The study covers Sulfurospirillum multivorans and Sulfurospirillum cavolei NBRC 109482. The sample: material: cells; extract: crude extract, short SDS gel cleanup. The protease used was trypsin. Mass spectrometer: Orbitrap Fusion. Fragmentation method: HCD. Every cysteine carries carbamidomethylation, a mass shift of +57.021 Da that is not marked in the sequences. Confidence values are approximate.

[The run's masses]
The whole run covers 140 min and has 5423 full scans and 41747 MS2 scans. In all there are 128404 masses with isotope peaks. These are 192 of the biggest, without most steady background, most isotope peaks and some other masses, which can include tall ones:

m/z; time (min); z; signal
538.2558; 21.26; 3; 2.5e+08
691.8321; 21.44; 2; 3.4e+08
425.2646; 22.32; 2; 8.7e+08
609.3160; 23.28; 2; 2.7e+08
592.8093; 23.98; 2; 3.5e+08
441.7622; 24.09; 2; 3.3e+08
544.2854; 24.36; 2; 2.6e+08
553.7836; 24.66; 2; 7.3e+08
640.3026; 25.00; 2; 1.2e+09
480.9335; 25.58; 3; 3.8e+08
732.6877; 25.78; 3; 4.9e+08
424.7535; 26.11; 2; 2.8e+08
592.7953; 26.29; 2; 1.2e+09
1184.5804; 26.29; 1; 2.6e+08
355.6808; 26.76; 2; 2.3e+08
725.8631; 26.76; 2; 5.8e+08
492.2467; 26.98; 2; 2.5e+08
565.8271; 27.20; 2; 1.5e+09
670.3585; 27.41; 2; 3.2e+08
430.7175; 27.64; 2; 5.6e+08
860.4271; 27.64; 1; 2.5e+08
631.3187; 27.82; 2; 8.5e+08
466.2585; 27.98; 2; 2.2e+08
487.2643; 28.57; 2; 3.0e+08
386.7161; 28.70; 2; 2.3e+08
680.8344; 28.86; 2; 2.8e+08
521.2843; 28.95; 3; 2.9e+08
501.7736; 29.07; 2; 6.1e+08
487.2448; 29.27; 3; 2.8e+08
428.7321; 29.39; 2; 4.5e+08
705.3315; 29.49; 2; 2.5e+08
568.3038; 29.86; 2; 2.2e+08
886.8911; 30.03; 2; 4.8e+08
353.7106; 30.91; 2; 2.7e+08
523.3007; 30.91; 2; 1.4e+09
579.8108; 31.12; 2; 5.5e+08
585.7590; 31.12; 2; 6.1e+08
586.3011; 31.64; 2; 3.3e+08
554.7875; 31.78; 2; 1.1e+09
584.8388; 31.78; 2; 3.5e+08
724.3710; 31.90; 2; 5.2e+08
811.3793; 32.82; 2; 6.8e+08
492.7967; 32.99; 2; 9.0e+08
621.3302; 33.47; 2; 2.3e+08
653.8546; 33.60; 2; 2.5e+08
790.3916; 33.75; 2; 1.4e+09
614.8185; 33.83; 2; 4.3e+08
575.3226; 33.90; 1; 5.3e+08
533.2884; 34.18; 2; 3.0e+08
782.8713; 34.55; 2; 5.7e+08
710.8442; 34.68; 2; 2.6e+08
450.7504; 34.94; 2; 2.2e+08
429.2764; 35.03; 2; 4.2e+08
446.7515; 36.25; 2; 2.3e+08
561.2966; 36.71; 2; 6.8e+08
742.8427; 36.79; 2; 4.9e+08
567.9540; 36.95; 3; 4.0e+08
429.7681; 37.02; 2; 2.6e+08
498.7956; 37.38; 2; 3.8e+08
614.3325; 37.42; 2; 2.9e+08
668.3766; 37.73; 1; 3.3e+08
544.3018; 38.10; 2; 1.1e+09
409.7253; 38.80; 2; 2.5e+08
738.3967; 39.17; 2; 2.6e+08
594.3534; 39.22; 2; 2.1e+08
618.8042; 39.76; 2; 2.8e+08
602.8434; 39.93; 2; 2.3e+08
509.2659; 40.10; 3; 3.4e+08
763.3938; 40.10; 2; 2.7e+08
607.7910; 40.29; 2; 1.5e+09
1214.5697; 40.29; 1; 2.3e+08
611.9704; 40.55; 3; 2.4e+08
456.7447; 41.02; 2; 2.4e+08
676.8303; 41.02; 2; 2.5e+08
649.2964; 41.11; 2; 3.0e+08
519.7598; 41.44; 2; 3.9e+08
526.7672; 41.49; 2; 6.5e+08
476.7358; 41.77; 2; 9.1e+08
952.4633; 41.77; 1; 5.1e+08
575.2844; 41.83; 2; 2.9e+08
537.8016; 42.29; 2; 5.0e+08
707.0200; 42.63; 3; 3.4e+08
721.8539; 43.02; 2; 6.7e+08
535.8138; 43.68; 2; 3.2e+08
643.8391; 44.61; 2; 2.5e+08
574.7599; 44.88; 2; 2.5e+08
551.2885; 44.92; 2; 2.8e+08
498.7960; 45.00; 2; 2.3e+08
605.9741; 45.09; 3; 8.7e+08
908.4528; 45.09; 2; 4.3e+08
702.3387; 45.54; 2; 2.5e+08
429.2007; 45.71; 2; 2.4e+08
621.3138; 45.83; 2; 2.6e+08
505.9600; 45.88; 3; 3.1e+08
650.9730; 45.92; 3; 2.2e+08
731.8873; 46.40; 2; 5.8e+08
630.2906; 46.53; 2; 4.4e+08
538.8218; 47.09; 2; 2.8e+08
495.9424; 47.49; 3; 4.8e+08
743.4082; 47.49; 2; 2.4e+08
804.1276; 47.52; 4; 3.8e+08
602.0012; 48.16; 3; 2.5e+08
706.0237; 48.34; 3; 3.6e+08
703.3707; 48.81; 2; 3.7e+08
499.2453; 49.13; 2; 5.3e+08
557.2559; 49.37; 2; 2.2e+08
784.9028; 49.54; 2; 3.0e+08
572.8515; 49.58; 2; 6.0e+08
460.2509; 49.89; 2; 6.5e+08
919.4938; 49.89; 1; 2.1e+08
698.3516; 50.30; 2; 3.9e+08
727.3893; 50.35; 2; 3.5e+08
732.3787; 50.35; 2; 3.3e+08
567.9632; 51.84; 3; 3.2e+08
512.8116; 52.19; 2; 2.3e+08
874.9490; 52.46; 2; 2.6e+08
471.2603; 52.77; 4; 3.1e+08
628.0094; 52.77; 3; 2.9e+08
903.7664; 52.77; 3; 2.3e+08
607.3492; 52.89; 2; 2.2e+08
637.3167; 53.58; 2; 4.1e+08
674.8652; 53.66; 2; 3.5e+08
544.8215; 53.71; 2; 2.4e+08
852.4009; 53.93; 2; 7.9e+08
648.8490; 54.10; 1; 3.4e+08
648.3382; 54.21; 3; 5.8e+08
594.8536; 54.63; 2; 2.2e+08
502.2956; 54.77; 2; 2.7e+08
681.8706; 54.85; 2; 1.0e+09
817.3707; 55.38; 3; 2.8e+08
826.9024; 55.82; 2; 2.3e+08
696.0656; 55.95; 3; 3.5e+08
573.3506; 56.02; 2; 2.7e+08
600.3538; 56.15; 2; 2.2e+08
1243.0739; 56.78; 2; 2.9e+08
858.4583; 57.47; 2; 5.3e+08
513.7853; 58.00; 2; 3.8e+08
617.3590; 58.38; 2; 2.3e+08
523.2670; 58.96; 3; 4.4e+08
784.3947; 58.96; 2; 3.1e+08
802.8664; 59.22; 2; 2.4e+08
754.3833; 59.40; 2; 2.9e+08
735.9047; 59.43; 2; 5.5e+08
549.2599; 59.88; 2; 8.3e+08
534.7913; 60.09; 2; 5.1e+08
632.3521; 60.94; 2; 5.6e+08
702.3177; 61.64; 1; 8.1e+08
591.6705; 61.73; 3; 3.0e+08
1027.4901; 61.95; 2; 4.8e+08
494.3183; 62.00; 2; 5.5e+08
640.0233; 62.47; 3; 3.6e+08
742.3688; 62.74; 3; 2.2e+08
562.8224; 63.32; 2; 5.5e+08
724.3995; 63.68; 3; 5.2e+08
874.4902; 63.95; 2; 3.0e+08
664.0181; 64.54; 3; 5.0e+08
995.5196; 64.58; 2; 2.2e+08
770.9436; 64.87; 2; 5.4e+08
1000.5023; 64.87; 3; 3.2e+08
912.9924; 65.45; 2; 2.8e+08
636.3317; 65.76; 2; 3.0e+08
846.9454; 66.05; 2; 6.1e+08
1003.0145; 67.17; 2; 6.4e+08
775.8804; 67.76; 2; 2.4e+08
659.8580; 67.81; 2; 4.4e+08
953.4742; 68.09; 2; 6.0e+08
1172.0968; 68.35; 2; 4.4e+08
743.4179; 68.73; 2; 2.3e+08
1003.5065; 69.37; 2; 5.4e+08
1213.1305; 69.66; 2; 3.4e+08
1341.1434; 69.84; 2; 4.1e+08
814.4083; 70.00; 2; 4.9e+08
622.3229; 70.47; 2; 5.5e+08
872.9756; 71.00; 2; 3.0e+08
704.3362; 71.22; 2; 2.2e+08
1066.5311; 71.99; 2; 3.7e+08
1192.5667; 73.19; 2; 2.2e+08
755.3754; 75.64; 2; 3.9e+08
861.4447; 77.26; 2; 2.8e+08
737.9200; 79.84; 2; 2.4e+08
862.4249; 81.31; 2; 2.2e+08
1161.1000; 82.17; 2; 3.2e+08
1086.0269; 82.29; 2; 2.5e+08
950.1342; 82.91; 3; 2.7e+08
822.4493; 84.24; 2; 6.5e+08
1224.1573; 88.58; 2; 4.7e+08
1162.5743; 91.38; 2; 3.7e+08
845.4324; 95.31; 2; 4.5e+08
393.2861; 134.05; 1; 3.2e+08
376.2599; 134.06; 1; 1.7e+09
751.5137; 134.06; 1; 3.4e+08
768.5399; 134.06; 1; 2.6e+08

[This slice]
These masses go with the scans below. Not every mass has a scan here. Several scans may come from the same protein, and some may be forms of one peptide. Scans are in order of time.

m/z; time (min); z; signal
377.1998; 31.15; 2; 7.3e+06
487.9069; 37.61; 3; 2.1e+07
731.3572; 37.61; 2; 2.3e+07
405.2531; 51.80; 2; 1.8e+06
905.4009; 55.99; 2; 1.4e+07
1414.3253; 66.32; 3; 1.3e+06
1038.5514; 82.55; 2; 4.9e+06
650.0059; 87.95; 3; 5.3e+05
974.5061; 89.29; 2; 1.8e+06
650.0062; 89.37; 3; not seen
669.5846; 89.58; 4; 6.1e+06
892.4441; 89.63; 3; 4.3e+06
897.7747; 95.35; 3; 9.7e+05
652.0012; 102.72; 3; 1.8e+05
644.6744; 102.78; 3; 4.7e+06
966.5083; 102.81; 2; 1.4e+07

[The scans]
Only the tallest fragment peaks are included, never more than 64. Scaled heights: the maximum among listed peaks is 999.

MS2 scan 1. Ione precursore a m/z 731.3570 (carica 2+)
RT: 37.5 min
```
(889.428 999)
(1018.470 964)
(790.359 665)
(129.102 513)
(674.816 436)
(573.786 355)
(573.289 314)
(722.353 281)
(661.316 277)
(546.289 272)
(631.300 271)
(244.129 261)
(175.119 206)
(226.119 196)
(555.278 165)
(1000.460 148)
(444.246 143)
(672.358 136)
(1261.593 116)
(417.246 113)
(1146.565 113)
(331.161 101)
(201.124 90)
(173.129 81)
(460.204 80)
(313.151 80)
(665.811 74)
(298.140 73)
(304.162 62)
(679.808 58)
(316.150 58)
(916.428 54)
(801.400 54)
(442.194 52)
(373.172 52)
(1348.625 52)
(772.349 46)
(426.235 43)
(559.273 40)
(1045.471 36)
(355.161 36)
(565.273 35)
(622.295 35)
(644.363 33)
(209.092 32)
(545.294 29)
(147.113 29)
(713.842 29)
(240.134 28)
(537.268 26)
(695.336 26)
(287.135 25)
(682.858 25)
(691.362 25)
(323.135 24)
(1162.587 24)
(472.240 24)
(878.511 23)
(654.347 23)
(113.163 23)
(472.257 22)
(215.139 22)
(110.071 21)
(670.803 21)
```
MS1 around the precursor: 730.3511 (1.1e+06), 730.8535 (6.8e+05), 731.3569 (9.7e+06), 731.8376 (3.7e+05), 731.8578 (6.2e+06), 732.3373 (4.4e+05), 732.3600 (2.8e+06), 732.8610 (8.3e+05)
What it could be: {"LSDKEVEDEIER": "99%"}
Identified fragments: 173.13 a2, 175.12 y1, 201.12 b2, 244.13 int(DK), 287.14 y2-NH3, 298.14 b3-H2O, 304.16 y2, 313.15 int(SDK-H2O), 316.15 b3, 331.16 int(SDK), 355.16 int(DKE-H2O), 373.17 int(DKE), 417.25 y3, 426.24 b4-H2O, 444.25 b4, 460.20 int(SDKE), 472.24 int(DKEV), 545.29 a5, 546.29 y4, 555.28 b5-H2O, 565.27 y9-NH3++, 573.29 b5, 573.79 y9++, 622.30 y10-H2O++, 631.30 y10++, 644.36 a6, 654.35 b6-H2O, 661.32 y5, 665.81 y11-H2O++, 672.36 b6, 674.82 y11++, 722.35 p-H2O++, 772.35 y6-H2O, 790.36 y6, 801.40 b7, 889.43 y7, 916.43 b8, 1000.46 y8-H2O, 1018.47 y8, 1045.47 b9, 1146.57 y9, 1261.59 y10, 1348.63 y11

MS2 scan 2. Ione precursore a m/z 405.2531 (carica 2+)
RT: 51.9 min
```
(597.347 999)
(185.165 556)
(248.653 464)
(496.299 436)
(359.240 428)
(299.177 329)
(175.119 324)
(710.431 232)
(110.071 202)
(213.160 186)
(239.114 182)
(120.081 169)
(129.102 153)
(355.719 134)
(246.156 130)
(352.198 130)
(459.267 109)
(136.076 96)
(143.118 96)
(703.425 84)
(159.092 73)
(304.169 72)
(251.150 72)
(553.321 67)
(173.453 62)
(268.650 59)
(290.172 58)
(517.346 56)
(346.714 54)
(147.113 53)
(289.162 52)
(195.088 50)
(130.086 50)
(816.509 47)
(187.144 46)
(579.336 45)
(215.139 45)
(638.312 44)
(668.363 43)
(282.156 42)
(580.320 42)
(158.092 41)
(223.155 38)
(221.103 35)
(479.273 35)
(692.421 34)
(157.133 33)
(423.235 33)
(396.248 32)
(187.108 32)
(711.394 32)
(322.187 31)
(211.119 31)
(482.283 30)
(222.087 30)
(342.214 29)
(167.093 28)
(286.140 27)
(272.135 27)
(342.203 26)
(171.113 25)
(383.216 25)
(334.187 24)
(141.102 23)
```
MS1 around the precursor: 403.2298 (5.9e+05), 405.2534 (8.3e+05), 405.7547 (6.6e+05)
What it could be: {"SLLHAIR": "90%"}
Identified fragments: 110.07 imm(H), 158.09 y1-NH3, 175.12 y1, 248.65 y4++, 322.19 int(LHA), 342.21 y3-NH3, 359.24 y3, 396.25 p-H2O++, 479.27 y4-NH3, 496.30 y4

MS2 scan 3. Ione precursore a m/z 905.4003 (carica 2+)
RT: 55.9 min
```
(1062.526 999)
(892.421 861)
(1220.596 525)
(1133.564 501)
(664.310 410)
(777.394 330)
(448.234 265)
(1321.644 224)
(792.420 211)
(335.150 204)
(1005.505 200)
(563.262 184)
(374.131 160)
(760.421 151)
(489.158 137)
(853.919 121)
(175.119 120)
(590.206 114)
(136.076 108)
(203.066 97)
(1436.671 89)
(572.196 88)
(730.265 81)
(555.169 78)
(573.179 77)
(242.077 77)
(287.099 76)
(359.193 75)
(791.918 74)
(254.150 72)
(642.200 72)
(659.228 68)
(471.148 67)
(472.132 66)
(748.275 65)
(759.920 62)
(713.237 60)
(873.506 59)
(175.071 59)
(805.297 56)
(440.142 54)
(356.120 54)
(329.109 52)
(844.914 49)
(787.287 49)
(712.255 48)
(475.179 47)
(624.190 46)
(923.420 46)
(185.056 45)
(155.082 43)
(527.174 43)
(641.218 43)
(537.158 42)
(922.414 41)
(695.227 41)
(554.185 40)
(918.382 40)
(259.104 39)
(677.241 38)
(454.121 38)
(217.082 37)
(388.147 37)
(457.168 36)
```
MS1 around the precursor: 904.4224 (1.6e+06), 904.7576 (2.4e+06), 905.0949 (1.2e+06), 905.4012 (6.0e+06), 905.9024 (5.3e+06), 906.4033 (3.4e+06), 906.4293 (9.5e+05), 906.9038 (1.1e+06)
What it could be: {"DSGNDTSAGIDITDICR": "99%"}
Identified fragments: 175.07 a2, 175.12 y1, 185.06 b2-H2O, 203.07 b2, 217.08 int(DT), 242.08 b3-H2O, 259.10 int(SGN), 287.10 int(GND), 335.15 y2, 356.12 b4-H2O, 374.13 b4, 388.15 int(GNDT), 448.23 y3, 471.15 b5-H2O, 472.13 b5-NH3, 489.16 b5, 563.26 y4, 572.20 b6-H2O, 573.18 b6-NH3, 590.21 b6, 659.23 b7-H2O, 664.31 y5, 677.24 b7, 730.27 b8-H2O, 748.28 b8, 777.39 y6, 787.29 b9-H2O, 805.30 b9, 892.42 y7, 918.38 b10, 1005.51 y8, 1062.53 y9, 1133.56 y10, 1220.60 y11, 1321.64 y12, 1436.67 y13

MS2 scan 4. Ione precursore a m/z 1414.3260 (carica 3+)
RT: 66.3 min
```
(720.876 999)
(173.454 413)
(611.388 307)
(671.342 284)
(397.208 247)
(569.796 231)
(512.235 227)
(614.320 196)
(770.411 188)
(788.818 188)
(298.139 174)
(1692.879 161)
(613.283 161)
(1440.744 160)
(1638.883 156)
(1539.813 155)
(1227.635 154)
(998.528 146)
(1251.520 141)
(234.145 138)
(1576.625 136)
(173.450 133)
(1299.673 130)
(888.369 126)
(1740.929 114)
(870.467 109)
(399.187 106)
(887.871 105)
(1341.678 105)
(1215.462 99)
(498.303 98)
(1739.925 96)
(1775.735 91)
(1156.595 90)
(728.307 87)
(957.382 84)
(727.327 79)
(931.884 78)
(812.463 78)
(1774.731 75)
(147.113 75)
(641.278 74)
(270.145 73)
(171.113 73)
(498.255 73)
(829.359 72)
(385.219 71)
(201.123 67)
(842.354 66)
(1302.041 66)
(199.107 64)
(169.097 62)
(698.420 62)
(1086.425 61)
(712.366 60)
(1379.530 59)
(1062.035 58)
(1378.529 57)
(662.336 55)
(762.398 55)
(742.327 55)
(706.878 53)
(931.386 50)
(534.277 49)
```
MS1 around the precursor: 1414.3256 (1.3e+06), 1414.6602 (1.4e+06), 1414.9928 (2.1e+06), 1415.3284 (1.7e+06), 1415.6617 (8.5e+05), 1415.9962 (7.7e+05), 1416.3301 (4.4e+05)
What it could be: {"RLDIISNGESAANVVVTPAEVDESPTPTYEEDDNTDYSK": "99%"}
Identified fragments: 147.11 y1, 169.10 int(PA), 199.11 y3++, 201.12 int(IS), 234.15 y2, 270.15 int(TPA), 298.14 y5-H2O++, 385.22 b3, 397.21 y3, 399.19 int(TPAE), 498.30 b4, 512.24 y4, 534.28 b10-H2O++, 569.80 b11-H2O++, 611.39 b5, 613.28 y5, 614.32 b12++, 641.28 int(PAEVDE), 662.34 b13-H2O++, 671.34 b13++, 698.42 b6, 712.37 b14-NH3++, 720.88 b14++, 727.33 y6, 770.41 b15++, 788.82 y13++, 812.46 b7, 842.35 y7, 870.47 b17++, 887.87 y15++, 888.37 y15++ M+1, 931.39 y16++, 931.88 y16++ M+1, 957.38 y8, 998.53 b9, 1086.43 y9, 1156.60 b11, 1215.46 y10, 1227.64 b12, 1251.52 y22++, 1302.04 y23++, 1341.68 b13, 1378.53 y11, 1379.53 y11 M+1, 1440.74 b14, 1539.81 b15, 1576.63 y13, 1638.88 b16, 1739.93 b17, 1740.93 b17 M+1, 1774.73 y15, 1775.74 y15 M+1

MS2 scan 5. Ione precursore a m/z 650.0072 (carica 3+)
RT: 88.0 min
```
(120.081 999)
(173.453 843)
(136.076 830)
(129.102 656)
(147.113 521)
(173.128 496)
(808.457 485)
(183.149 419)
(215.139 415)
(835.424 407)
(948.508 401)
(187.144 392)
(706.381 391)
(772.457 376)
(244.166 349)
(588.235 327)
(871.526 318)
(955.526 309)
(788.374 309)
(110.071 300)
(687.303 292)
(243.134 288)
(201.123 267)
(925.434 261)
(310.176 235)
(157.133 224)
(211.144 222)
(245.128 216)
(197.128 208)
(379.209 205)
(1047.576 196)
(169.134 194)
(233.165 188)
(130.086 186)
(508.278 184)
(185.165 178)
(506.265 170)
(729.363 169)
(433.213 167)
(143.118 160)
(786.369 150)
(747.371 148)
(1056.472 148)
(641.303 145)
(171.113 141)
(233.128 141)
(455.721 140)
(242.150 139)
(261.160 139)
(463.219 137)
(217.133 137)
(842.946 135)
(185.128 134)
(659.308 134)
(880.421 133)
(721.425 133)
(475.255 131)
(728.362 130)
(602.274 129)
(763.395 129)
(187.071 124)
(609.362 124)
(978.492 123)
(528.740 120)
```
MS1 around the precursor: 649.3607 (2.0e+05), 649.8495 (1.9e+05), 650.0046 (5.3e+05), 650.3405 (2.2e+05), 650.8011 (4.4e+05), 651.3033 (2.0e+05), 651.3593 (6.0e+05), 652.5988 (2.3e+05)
What it could be: {"LTPEVM[Oxidation]DVVLESIDLMK": "99%"}
Identified fragments: 129.10 y1-H2O, 130.09 y1-NH3, 147.11 y1, 187.14 a2, 197.13 b2-H2O, 215.14 b2, 310.18 y5++, 506.27 y4, 588.24 int(PEVM[Oxidation]D), 687.30 int(PEVM[Oxidation]DV), 706.38 y6, 835.42 y7, 948.51 y8, 1047.58 y9

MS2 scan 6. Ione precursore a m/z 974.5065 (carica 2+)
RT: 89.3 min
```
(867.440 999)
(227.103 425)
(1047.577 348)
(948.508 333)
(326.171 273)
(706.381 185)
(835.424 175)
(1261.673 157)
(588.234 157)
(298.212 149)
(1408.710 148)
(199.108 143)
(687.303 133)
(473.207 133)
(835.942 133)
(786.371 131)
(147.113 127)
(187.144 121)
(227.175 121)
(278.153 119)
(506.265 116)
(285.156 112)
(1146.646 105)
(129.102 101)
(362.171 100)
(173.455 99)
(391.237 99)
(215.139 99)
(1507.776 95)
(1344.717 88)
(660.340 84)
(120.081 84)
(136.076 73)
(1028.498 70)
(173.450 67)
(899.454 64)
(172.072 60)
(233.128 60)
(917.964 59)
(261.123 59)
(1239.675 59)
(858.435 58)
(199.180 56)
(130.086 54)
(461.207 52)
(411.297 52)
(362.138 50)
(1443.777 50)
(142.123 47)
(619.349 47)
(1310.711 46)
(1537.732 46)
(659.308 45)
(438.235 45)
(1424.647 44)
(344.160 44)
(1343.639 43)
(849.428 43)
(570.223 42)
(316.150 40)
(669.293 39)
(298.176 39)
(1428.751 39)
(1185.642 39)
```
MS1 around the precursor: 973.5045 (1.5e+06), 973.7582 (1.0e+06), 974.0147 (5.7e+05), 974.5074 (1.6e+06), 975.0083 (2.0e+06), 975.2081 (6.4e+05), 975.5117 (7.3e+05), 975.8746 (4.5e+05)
The same neutral mass as scan 5, in a different charge state. Recurring here: that scan's b2, y1, y4, y6, y7, y8 and y9.
What it could be: {"LTPEVM[Oxidation]DVVLESIDLMK": "99%"}
Identified fragments: 129.10 y1-H2O, 130.09 y1-NH3, 147.11 y1, 187.14 a2, 199.11 int(TP), 215.14 b2, 227.10 int(PE), 261.12 y2-NH3, 278.15 y2, 316.15 int(SID), 326.17 int(PEV), 362.14 int(VM[Oxidation]D), 391.24 y3, 461.21 int(VM[Oxidation]DV), 473.21 int(PEVM[Oxidation]), 506.27 y4, 588.23 int(PEVM[Oxidation]D), 619.35 y5, 687.30 int(PEVM[Oxidation]DV), 706.38 y6, 835.42 y7, 858.44 y15-H2O++, 867.44 y15++, 917.96 y16++, 948.51 y8, 1047.58 y9, 1146.65 y10, 1261.67 y11, 1344.72 y12-CH4SO, 1408.71 y12, 1443.78 y13-CH4SO, 1507.78 y13

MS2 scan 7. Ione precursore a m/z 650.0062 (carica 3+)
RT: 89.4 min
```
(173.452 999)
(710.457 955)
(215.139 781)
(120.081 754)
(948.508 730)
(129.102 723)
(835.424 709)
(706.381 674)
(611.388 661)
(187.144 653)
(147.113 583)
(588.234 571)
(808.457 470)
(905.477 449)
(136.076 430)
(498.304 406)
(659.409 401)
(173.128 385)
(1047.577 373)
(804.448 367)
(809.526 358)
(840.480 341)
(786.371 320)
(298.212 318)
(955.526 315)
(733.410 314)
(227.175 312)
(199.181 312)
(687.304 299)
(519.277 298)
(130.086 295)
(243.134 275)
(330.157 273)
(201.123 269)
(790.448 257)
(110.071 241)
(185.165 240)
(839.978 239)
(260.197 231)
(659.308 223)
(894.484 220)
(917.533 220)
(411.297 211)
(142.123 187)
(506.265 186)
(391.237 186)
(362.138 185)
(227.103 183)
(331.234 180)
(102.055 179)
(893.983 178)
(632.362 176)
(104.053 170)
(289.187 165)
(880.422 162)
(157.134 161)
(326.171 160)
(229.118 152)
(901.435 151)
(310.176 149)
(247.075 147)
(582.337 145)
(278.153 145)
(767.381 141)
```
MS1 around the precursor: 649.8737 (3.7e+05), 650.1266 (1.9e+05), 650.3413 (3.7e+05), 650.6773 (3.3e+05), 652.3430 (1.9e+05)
The same neutral mass as scan 6, at another charge and at about the same time. Recurring here: that scan's y1, y2, y3, y4, y6, y7, y8 and y9.
What it could be: {"LTPEVM[Oxidation]DVVLESIDLMK": "99%"}
Identified fragments: 102.06 imm(E), 104.05 imm(M), 129.10 y1-H2O, 130.09 y1-NH3, 147.11 y1, 187.14 a2, 215.14 b2, 278.15 y2, 310.18 y5++, 326.17 int(PEV), 362.14 int(VM[Oxidation]D), 391.24 y3, 506.27 y4, 588.23 int(PEVM[Oxidation]D), 687.30 int(PEVM[Oxidation]DV), 706.38 y6, 835.42 y7, 901.44 b8, 948.51 y8, 1047.58 y9

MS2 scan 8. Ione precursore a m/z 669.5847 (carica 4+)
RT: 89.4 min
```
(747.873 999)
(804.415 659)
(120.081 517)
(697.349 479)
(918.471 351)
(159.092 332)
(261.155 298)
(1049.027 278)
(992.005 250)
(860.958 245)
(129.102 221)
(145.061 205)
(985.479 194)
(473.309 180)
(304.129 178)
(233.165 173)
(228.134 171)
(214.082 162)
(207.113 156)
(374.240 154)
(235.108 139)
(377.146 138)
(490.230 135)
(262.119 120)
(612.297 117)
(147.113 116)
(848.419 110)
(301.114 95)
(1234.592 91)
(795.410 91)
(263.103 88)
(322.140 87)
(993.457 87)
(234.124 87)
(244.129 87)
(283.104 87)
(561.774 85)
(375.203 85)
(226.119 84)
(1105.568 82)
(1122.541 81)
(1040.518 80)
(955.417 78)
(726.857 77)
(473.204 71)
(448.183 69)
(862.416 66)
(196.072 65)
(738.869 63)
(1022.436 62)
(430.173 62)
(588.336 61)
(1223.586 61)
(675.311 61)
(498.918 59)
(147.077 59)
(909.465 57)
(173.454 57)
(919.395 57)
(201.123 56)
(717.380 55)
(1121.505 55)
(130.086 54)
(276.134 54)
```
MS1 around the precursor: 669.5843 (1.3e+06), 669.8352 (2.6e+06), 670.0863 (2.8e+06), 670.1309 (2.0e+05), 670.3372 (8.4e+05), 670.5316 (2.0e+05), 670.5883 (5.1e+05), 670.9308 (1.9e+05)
What it could be: {"GSSSFLNFDILTGLTHHMEDVLNK": "99%"}
Identified fragments: 120.08 imm(F), 129.10 y1-H2O, 130.09 y1-NH3, 145.06 b2, 147.11 y1, 207.11 int(SF-CO), 214.08 b3-H2O, 228.13 int(LN), 234.12 int(NF-CO), 235.11 int(SF), 244.13 y2-NH3, 261.16 y2, 262.12 int(NF), 263.10 int(FD), 301.11 b4-H2O, 304.13 int(SSF-H2O), 322.14 int(SSF), 374.24 y3, 375.20 int(FLN), 377.15 int(NFD), 448.18 b5-H2O, 473.31 y4, 490.23 int(LNFD), 498.92 y13+++, 561.77 y9++, 588.34 y5, 612.30 y10++, 675.31 b7-H2O, 697.35 y12++, 717.38 y6, 738.87 y13-H2O++, 747.87 y13++, 795.41 y14-H2O++, 804.42 y14++, 848.42 y7, 860.96 y15++, 909.47 y16-H2O++, 918.47 y16++, 955.42 b9, 985.48 y8, 992.01 y17++, 1040.52 y18-NH3++, 1049.03 y18++, 1105.57 y19++, 1122.54 y9, 1223.59 y10

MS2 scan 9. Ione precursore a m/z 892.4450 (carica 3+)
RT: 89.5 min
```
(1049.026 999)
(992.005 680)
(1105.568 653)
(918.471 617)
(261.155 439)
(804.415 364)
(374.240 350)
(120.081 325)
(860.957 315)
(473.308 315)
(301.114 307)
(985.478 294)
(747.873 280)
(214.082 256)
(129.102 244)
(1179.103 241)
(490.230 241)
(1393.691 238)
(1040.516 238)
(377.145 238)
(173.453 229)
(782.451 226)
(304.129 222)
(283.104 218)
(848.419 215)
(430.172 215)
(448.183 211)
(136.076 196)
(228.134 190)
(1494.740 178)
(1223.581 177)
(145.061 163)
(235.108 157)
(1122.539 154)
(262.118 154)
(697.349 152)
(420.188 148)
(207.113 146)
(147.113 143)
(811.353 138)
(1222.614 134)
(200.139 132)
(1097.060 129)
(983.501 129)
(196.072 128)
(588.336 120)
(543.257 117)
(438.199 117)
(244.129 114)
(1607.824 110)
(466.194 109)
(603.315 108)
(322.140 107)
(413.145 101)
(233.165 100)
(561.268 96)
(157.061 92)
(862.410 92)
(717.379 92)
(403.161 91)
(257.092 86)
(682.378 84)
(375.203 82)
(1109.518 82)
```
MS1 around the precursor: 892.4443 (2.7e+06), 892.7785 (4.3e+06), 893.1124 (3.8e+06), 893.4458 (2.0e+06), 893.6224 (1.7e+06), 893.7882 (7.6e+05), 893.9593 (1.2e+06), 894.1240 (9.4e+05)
Same neutral mass as scan 8, at another charge and at about the same time. Recurring here: that scan's y12++, y13++, y14++, y15++, y16++, y17++, y18++ and y19++.
What it could be: {"GSSSFLNFDILTGLTHHMEDVLNK": "99%"}
Identified fragments: 120.08 imm(F), 129.10 y1-H2O, 145.06 b2, 147.11 y1, 200.14 int(LN-CO), 207.11 int(SF-CO), 214.08 b3-H2O, 228.13 int(LN), 235.11 int(SF), 244.13 y2-NH3, 261.16 y2, 262.12 int(NF), 301.11 b4-H2O, 304.13 int(SSF-H2O), 322.14 int(SSF), 374.24 y3, 375.20 int(FLN), 377.15 int(NFD), 438.20 a5, 448.18 b5-H2O, 466.19 b5, 473.31 y4, 490.23 int(LNFD), 561.27 b6-H2O, 588.34 y5, 697.35 y12++, 717.38 y6, 747.87 y13++, 804.42 y14++, 848.42 y7, 860.96 y15++, 918.47 y16++, 985.48 y8, 992.01 y17++, 1040.52 y18-NH3++, 1049.03 y18++, 1097.06 y19-NH3++, 1105.57 y19++, 1122.54 y9, 1179.10 y20++, 1222.61 y21++, 1223.58 y10, 1393.69 y12, 1494.74 y13, 1607.82 y14

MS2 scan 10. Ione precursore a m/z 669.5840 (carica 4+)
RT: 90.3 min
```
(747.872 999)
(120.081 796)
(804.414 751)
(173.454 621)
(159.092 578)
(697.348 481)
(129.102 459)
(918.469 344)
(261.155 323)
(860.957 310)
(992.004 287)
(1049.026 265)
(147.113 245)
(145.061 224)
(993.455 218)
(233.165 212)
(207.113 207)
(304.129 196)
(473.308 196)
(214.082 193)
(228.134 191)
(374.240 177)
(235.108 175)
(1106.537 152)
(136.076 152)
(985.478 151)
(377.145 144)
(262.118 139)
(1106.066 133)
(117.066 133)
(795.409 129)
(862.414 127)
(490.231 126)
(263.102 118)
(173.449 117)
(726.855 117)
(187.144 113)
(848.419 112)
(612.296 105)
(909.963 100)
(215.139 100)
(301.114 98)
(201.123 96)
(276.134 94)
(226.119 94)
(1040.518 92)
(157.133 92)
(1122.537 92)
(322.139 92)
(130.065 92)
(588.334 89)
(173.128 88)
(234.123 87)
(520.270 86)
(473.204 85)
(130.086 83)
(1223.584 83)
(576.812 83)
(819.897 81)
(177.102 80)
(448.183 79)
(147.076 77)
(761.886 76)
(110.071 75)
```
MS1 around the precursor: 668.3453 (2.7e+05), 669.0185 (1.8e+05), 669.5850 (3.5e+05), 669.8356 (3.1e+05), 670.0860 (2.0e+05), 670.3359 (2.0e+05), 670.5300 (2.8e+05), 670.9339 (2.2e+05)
The same precursor as scan 8. The peaks in common include that scan's y10++, y12++, y13++, y14++, y15++, y16++, y17++ and y18++.
What it could be: {"GSSSFLNFDILTGLTHHMEDVLNK": "99%"}
Identified fragments: 110.07 imm(H), 117.07 a2, 120.08 imm(F), 129.10 y1-H2O, 130.09 y1-NH3, 145.06 b2, 147.11 y1, 187.14 int(LT-CO), 207.11 int(SF-CO), 214.08 b3-H2O, 215.14 int(LT), 228.13 int(LN), 234.12 int(NF-CO), 235.11 int(SF), 261.16 y2, 262.12 int(NF), 263.10 int(FD), 301.11 b4-H2O, 304.13 int(SSF-H2O), 322.14 int(SSF), 374.24 y3, 377.15 int(NFD), 448.18 b5-H2O, 473.31 y4, 490.23 int(LNFD), 588.33 y5, 612.30 y10++, 697.35 y12++, 747.87 y13++, 795.41 y14-H2O++, 804.41 y14++, 848.42 y7, 860.96 y15++, 909.96 y16-NH3++, 918.47 y16++, 985.48 y8, 992.00 y17++, 1040.52 y18-NH3++, 1049.03 y18++, 1122.54 y9, 1223.58 y10

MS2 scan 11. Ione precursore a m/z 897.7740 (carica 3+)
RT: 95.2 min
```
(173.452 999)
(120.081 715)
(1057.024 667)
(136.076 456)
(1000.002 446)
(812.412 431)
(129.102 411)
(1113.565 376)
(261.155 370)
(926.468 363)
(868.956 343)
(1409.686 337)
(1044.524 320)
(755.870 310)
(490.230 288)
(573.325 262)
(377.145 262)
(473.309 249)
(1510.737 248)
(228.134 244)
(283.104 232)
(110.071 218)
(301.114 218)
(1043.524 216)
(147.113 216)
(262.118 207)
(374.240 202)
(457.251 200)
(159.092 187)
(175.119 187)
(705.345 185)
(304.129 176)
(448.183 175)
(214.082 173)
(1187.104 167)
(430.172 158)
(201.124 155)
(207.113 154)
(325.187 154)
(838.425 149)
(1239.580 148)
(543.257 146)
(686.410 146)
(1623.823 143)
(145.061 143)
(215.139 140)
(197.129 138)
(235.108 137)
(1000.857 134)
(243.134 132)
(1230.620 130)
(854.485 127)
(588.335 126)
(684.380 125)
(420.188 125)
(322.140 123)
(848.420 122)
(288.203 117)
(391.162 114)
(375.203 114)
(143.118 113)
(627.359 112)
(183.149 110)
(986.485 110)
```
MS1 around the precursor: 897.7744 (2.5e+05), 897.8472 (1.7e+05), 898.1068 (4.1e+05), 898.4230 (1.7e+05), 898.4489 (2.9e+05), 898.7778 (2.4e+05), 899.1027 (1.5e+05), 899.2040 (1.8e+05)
Relative to scan 9, the neutral mass is about 15.99 Da heavier. Shared peaks include that scan's b2, y1, y2, y3, y4 and y5. Shifted by that mass, divided by the ion's charge: scan 9's y10 to 1239.58, y12 to 1409.69, y12++ to 705.35, y13 to 1510.74, y13++ to 755.87.
What it could be: {"GSSSFLNFDILTGLTHHM[Oxidation]EDVLNK": "95%"}
Identified fragments: 110.07 imm(H), 120.08 imm(F), 129.10 y1-H2O, 145.06 b2, 147.11 y1, 197.13 int(LT-H2O), 207.11 int(SF-CO), 214.08 b3-H2O, 215.14 int(LT), 228.13 int(LN), 235.11 int(SF), 261.16 y2, 262.12 int(NF), 301.11 b4-H2O, 304.13 int(SSF-H2O), 322.14 int(SSF), 374.24 y3, 375.20 int(FLN), 377.15 int(NFD), 448.18 b5-H2O, 473.31 y4, 490.23 int(LNFD), 588.34 y5, 705.35 y12++, 755.87 y13++, 812.41 y14++, 868.96 y15++, 926.47 y16++, 1000.00 y17++, 1057.02 y18++, 1113.57 y19++, 1187.10 y20++, 1230.62 y21++, 1239.58 y10, 1409.69 y12, 1510.74 y13, 1623.82 y14

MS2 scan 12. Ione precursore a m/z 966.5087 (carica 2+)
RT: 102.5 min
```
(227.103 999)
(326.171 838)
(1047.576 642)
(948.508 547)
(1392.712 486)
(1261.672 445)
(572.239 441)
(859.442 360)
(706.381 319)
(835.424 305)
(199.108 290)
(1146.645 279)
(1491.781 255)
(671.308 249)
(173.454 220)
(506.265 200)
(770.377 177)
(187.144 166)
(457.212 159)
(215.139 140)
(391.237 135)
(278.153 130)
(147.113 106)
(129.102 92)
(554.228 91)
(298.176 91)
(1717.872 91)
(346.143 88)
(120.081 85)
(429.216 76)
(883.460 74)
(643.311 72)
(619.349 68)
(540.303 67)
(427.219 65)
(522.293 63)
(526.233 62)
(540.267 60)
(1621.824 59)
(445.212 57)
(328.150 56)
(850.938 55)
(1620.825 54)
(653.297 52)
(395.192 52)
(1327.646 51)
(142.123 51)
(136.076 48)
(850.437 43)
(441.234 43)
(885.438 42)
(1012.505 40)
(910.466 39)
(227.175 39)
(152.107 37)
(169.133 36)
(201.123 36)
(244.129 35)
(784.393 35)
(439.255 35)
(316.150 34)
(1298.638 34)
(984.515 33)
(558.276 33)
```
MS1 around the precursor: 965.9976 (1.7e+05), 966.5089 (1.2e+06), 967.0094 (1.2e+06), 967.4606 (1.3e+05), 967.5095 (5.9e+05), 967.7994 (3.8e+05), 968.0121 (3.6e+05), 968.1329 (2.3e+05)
Compared with scan 7, the neutral mass is about 15.99 Da lighter. The peaks in common include that scan's y1, y2, y3, y4, y6, y7, y8 and y9. Moved by the same mass: that scan's b8 to 885.44.
What it could be: {"LTPEVMDVVLESIDLMK": "99%"}
Identified fragments: 129.10 y1-H2O, 147.11 y1, 187.14 a2, 199.11 int(TP), 201.12 int(SI), 215.14 b2, 227.10 int(PE), 278.15 y2, 316.15 int(SID), 326.17 int(PEV), 328.15 int(TPE), 346.14 int(VMD), 391.24 y3, 427.22 int(TPEV), 441.23 b4, 445.21 int(VMDV), 457.21 int(PEVM), 506.27 y4, 522.29 b5-H2O, 540.30 b5, 572.24 int(PEVMD), 619.35 y5, 671.31 int(PEVMDV), 706.38 y6, 835.42 y7, 850.44 y15-H2O++, 850.94 y15-H2O++ M+1, 859.44 y15++, 885.44 b8, 948.51 y8, 984.52 b9, 1047.58 y9, 1146.65 y10, 1261.67 y11, 1392.71 y12, 1491.78 y13, 1620.83 y14, 1621.82 y14 M+1, 1717.87 y15

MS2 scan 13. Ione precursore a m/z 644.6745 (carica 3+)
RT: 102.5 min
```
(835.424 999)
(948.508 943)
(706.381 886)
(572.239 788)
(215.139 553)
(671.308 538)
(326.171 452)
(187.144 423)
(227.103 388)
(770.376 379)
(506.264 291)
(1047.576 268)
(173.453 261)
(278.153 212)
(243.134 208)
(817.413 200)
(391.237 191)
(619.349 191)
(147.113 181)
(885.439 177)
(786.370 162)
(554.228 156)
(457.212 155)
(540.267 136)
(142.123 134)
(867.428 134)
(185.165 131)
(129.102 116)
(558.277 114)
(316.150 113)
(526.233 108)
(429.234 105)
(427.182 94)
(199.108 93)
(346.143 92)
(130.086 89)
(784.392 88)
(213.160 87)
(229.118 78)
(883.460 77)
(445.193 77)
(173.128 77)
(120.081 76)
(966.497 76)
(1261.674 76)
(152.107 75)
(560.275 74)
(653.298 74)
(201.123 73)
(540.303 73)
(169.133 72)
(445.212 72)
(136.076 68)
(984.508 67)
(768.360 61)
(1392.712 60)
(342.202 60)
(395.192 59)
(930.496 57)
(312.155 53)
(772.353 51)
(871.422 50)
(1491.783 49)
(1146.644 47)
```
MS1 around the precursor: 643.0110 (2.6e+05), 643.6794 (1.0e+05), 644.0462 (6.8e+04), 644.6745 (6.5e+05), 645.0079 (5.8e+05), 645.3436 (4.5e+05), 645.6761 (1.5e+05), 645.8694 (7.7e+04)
Same neutral mass as scan 12, at another charge and at about the same time. Recurring here: that scan's y6, y7, y8, y9, y10, y11, y12 and y13.
What it could be: {"LTPEVMDVVLESIDLMK": "99%"}
Identified fragments: 129.10 y1-H2O, 130.09 y1-NH3, 147.11 y1, 173.13 int(SI-CO), 185.17 int(VL-CO), 187.14 a2, 199.11 int(TP), 201.12 int(SI), 213.16 int(VL), 215.14 b2, 227.10 int(PE), 229.12 int(EV), 243.13 int(LE), 278.15 y2, 316.15 int(SID), 326.17 int(PEV), 342.20 int(VLE), 346.14 int(VMD), 391.24 y3, 429.23 int(VLES), 445.19 int(ESID), 445.21 int(VMDV), 457.21 int(PEVM), 506.26 y4, 540.30 b5, 572.24 int(PEVMD), 619.35 y5, 671.31 int(PEVMDV), 706.38 y6, 768.36 b7-H2O, 786.37 b7, 817.41 y7-H2O, 835.42 y7, 867.43 b8-H2O, 885.44 b8, 930.50 y8-H2O, 948.51 y8, 966.50 b9-H2O, 984.51 b9, 1047.58 y9, 1146.64 y10, 1261.67 y11, 1392.71 y12, 1491.78 y13

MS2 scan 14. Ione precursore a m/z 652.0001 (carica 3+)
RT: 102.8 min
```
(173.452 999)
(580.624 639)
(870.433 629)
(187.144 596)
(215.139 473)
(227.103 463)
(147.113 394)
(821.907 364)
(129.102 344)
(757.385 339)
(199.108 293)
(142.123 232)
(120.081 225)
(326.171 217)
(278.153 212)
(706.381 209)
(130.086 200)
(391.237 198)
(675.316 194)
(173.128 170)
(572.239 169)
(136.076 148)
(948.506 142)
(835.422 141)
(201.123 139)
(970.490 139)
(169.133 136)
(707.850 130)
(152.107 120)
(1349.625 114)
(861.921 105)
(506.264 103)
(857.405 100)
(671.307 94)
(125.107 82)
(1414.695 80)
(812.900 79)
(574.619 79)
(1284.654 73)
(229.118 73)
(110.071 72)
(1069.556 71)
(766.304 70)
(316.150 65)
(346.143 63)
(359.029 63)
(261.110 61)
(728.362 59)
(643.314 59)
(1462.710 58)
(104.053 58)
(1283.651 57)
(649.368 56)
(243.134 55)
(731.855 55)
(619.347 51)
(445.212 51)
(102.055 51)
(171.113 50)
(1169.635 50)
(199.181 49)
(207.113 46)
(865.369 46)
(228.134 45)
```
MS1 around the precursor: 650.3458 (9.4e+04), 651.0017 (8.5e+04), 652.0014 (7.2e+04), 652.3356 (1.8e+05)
Compared with scan 12, the neutral mass is about 21.98 Da heavier. Recurring here: scan 12's y1, y2, y3, y4, y5, y6, y7 and y8. Shifted by that mass, divided by the ion's charge: that scan's y11 to 1283.65, y12 to 1414.70, y15++ to 870.43.
What it could be: {"LTPEVMDVVLESIDLMK with a sodium ion in place of a proton (+21.982 Da) (unlocalised)": "90%"}
Identified fragments: 102.06 imm(E), 104.05 imm(M), 129.10 y1-H2O, 130.09 y1-NH3, 147.11 y1, 171.11 int(TP-CO), 173.13 int(SI-CO), 187.14 a2, 199.11 int(TP), 201.12 int(SI), 215.14 b2, 227.10 int(PE), 229.12 int(EV), 243.13 int(LE), 278.15 y2, 316.15 int(SID), 326.17 int(PEV), 391.24 y3, 506.26 y4, 580.62 y15+++, 619.35 y5, 706.38 y6, 707.85 y12++, 757.39 y13++, 812.90 y14-H2O++, 821.91 y14++, 835.42 y7, 861.92 y15-NH3++, 870.43 y15++, 948.51 y8, 1283.65 y11, 1284.65 y11 M+1, 1414.70 y12

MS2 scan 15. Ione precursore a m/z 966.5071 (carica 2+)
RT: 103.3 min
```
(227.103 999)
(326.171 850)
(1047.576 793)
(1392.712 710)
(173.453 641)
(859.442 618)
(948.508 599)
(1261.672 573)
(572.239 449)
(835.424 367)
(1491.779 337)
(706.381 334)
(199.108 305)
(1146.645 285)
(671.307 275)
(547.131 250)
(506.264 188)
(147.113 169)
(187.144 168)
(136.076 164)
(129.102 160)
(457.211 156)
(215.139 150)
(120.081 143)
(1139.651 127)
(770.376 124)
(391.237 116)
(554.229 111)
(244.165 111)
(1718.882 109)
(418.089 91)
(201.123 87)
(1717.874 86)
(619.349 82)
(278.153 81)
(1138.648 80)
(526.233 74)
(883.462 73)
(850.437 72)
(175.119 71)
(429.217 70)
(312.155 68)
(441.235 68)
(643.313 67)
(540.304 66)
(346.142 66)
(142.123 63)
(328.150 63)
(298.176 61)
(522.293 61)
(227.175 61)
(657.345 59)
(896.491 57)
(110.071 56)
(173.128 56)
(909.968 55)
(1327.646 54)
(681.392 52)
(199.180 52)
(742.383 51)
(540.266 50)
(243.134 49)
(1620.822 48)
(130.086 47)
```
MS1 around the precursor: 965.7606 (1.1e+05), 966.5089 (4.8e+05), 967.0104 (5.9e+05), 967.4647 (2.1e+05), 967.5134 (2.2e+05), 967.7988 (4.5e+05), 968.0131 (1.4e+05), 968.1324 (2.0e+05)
Same neutral mass as scan 13, in a different charge state. Recurring here: that scan's y6, y7, y8, y9, y10, y11, y12 and y13.
What it could be: {"LTPEVMDVVLESIDLMK": "99%"}
Identified fragments: 129.10 y1-H2O, 130.09 y1-NH3, 147.11 y1, 173.13 int(SI-CO), 187.14 a2, 199.11 int(TP), 201.12 int(SI), 215.14 b2, 227.10 int(PE), 243.13 int(LE), 278.15 y2, 326.17 int(PEV), 328.15 int(TPE), 346.14 int(VMD), 391.24 y3, 441.24 b4, 457.21 int(PEVM), 506.26 y4, 522.29 b5-H2O, 540.30 b5, 572.24 int(PEVMD), 619.35 y5, 671.31 int(PEVMDV), 706.38 y6, 835.42 y7, 850.44 y15-H2O++, 859.44 y15++, 909.97 y16++, 948.51 y8, 1047.58 y9, 1146.65 y10, 1261.67 y11, 1392.71 y12, 1491.78 y13, 1620.82 y14, 1717.87 y15, 1718.88 y15 M+1

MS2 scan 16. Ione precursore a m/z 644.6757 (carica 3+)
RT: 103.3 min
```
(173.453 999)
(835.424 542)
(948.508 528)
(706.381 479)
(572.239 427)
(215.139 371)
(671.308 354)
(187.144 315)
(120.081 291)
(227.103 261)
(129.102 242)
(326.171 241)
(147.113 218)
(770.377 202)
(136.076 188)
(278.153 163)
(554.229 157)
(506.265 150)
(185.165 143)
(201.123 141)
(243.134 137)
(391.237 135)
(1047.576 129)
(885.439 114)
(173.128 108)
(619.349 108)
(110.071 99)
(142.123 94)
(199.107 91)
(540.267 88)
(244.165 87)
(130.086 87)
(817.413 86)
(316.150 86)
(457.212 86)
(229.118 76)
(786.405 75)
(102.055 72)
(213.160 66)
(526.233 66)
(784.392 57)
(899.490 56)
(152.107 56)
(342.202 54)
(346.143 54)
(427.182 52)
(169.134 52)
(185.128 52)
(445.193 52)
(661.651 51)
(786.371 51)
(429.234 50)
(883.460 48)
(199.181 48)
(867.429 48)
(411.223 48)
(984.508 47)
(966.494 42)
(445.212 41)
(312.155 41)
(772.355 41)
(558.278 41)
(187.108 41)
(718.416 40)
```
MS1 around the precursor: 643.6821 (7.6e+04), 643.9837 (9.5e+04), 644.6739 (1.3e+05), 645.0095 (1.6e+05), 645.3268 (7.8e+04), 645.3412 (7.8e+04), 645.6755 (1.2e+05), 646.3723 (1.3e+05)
The same neutral mass as scan 12, in a different charge state. Recurring here: scan 12's y2, y3, y4, y5, y6, y7, y8 and y9.
What it could be: {"LTPEVMDVVLESIDLMK": "99%"}
Identified fragments: 102.06 imm(E), 129.10 y1-H2O, 130.09 y1-NH3, 147.11 y1, 187.14 a2, 215.14 b2, 278.15 y2, 316.15 int(SID), 326.17 int(PEV), 342.20 int(VLE), 346.14 int(VMD), 391.24 y3, 429.23 int(VLES), 445.19 int(ESID), 445.21 int(VMDV), 457.21 int(PEVM), 506.27 y4, 572.24 int(PEVMD), 619.35 y5, 671.31 int(PEVMDV), 706.38 y6, 786.37 b7, 817.41 y7-H2O, 835.42 y7, 867.43 b8-H2O, 885.44 b8, 948.51 y8, 966.49 b9-H2O, 984.51 b9, 1047.58 y9

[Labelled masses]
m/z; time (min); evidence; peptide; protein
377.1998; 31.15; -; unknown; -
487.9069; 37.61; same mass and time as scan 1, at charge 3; LSDKEVEDEIER; cheA
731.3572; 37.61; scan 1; LSDKEVEDEIER; cheA
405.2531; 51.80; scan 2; SLLHAIR; cheA
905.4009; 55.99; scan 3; DSGNDTSAGIDITDICR; cheA
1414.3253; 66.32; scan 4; RLDIISNGESAANVVVTPAEVDESPTPTYEEDDNTDYSK; cheA
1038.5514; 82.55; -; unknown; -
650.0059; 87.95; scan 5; LTPEVM[Oxidation]DVVLESIDLMK; cheA
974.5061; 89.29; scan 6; LTPEVM[Oxidation]DVVLESIDLMK; cheA
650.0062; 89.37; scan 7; LTPEVM[Oxidation]DVVLESIDLMK; cheA
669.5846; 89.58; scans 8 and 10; GSSSFLNFDILTGLTHHMEDVLNK; cheA
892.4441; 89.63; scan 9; GSSSFLNFDILTGLTHHMEDVLNK; cheA
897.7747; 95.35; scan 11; GSSSFLNFDILTGLTHHM[Oxidation]EDVLNK; cheA
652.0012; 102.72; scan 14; LTPEVMDVVLESIDLMK plus a sodium ion in place of a proton (+21.982 Da), site not determined; cheA
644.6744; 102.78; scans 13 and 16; LTPEVMDVVLESIDLMK; cheA
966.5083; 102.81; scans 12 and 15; LTPEVMDVVLESIDLMK; cheA

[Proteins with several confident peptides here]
- Scans 1, 2, 3, 4, 5, 6, 7, 8, 9, 10, 11, 12, 13, 14, 15 and 16: 6 peptides of histidine kinase (cheA, A0AA86AL82). These scans cover residues 51-74 and 82-173 of its 778 residues.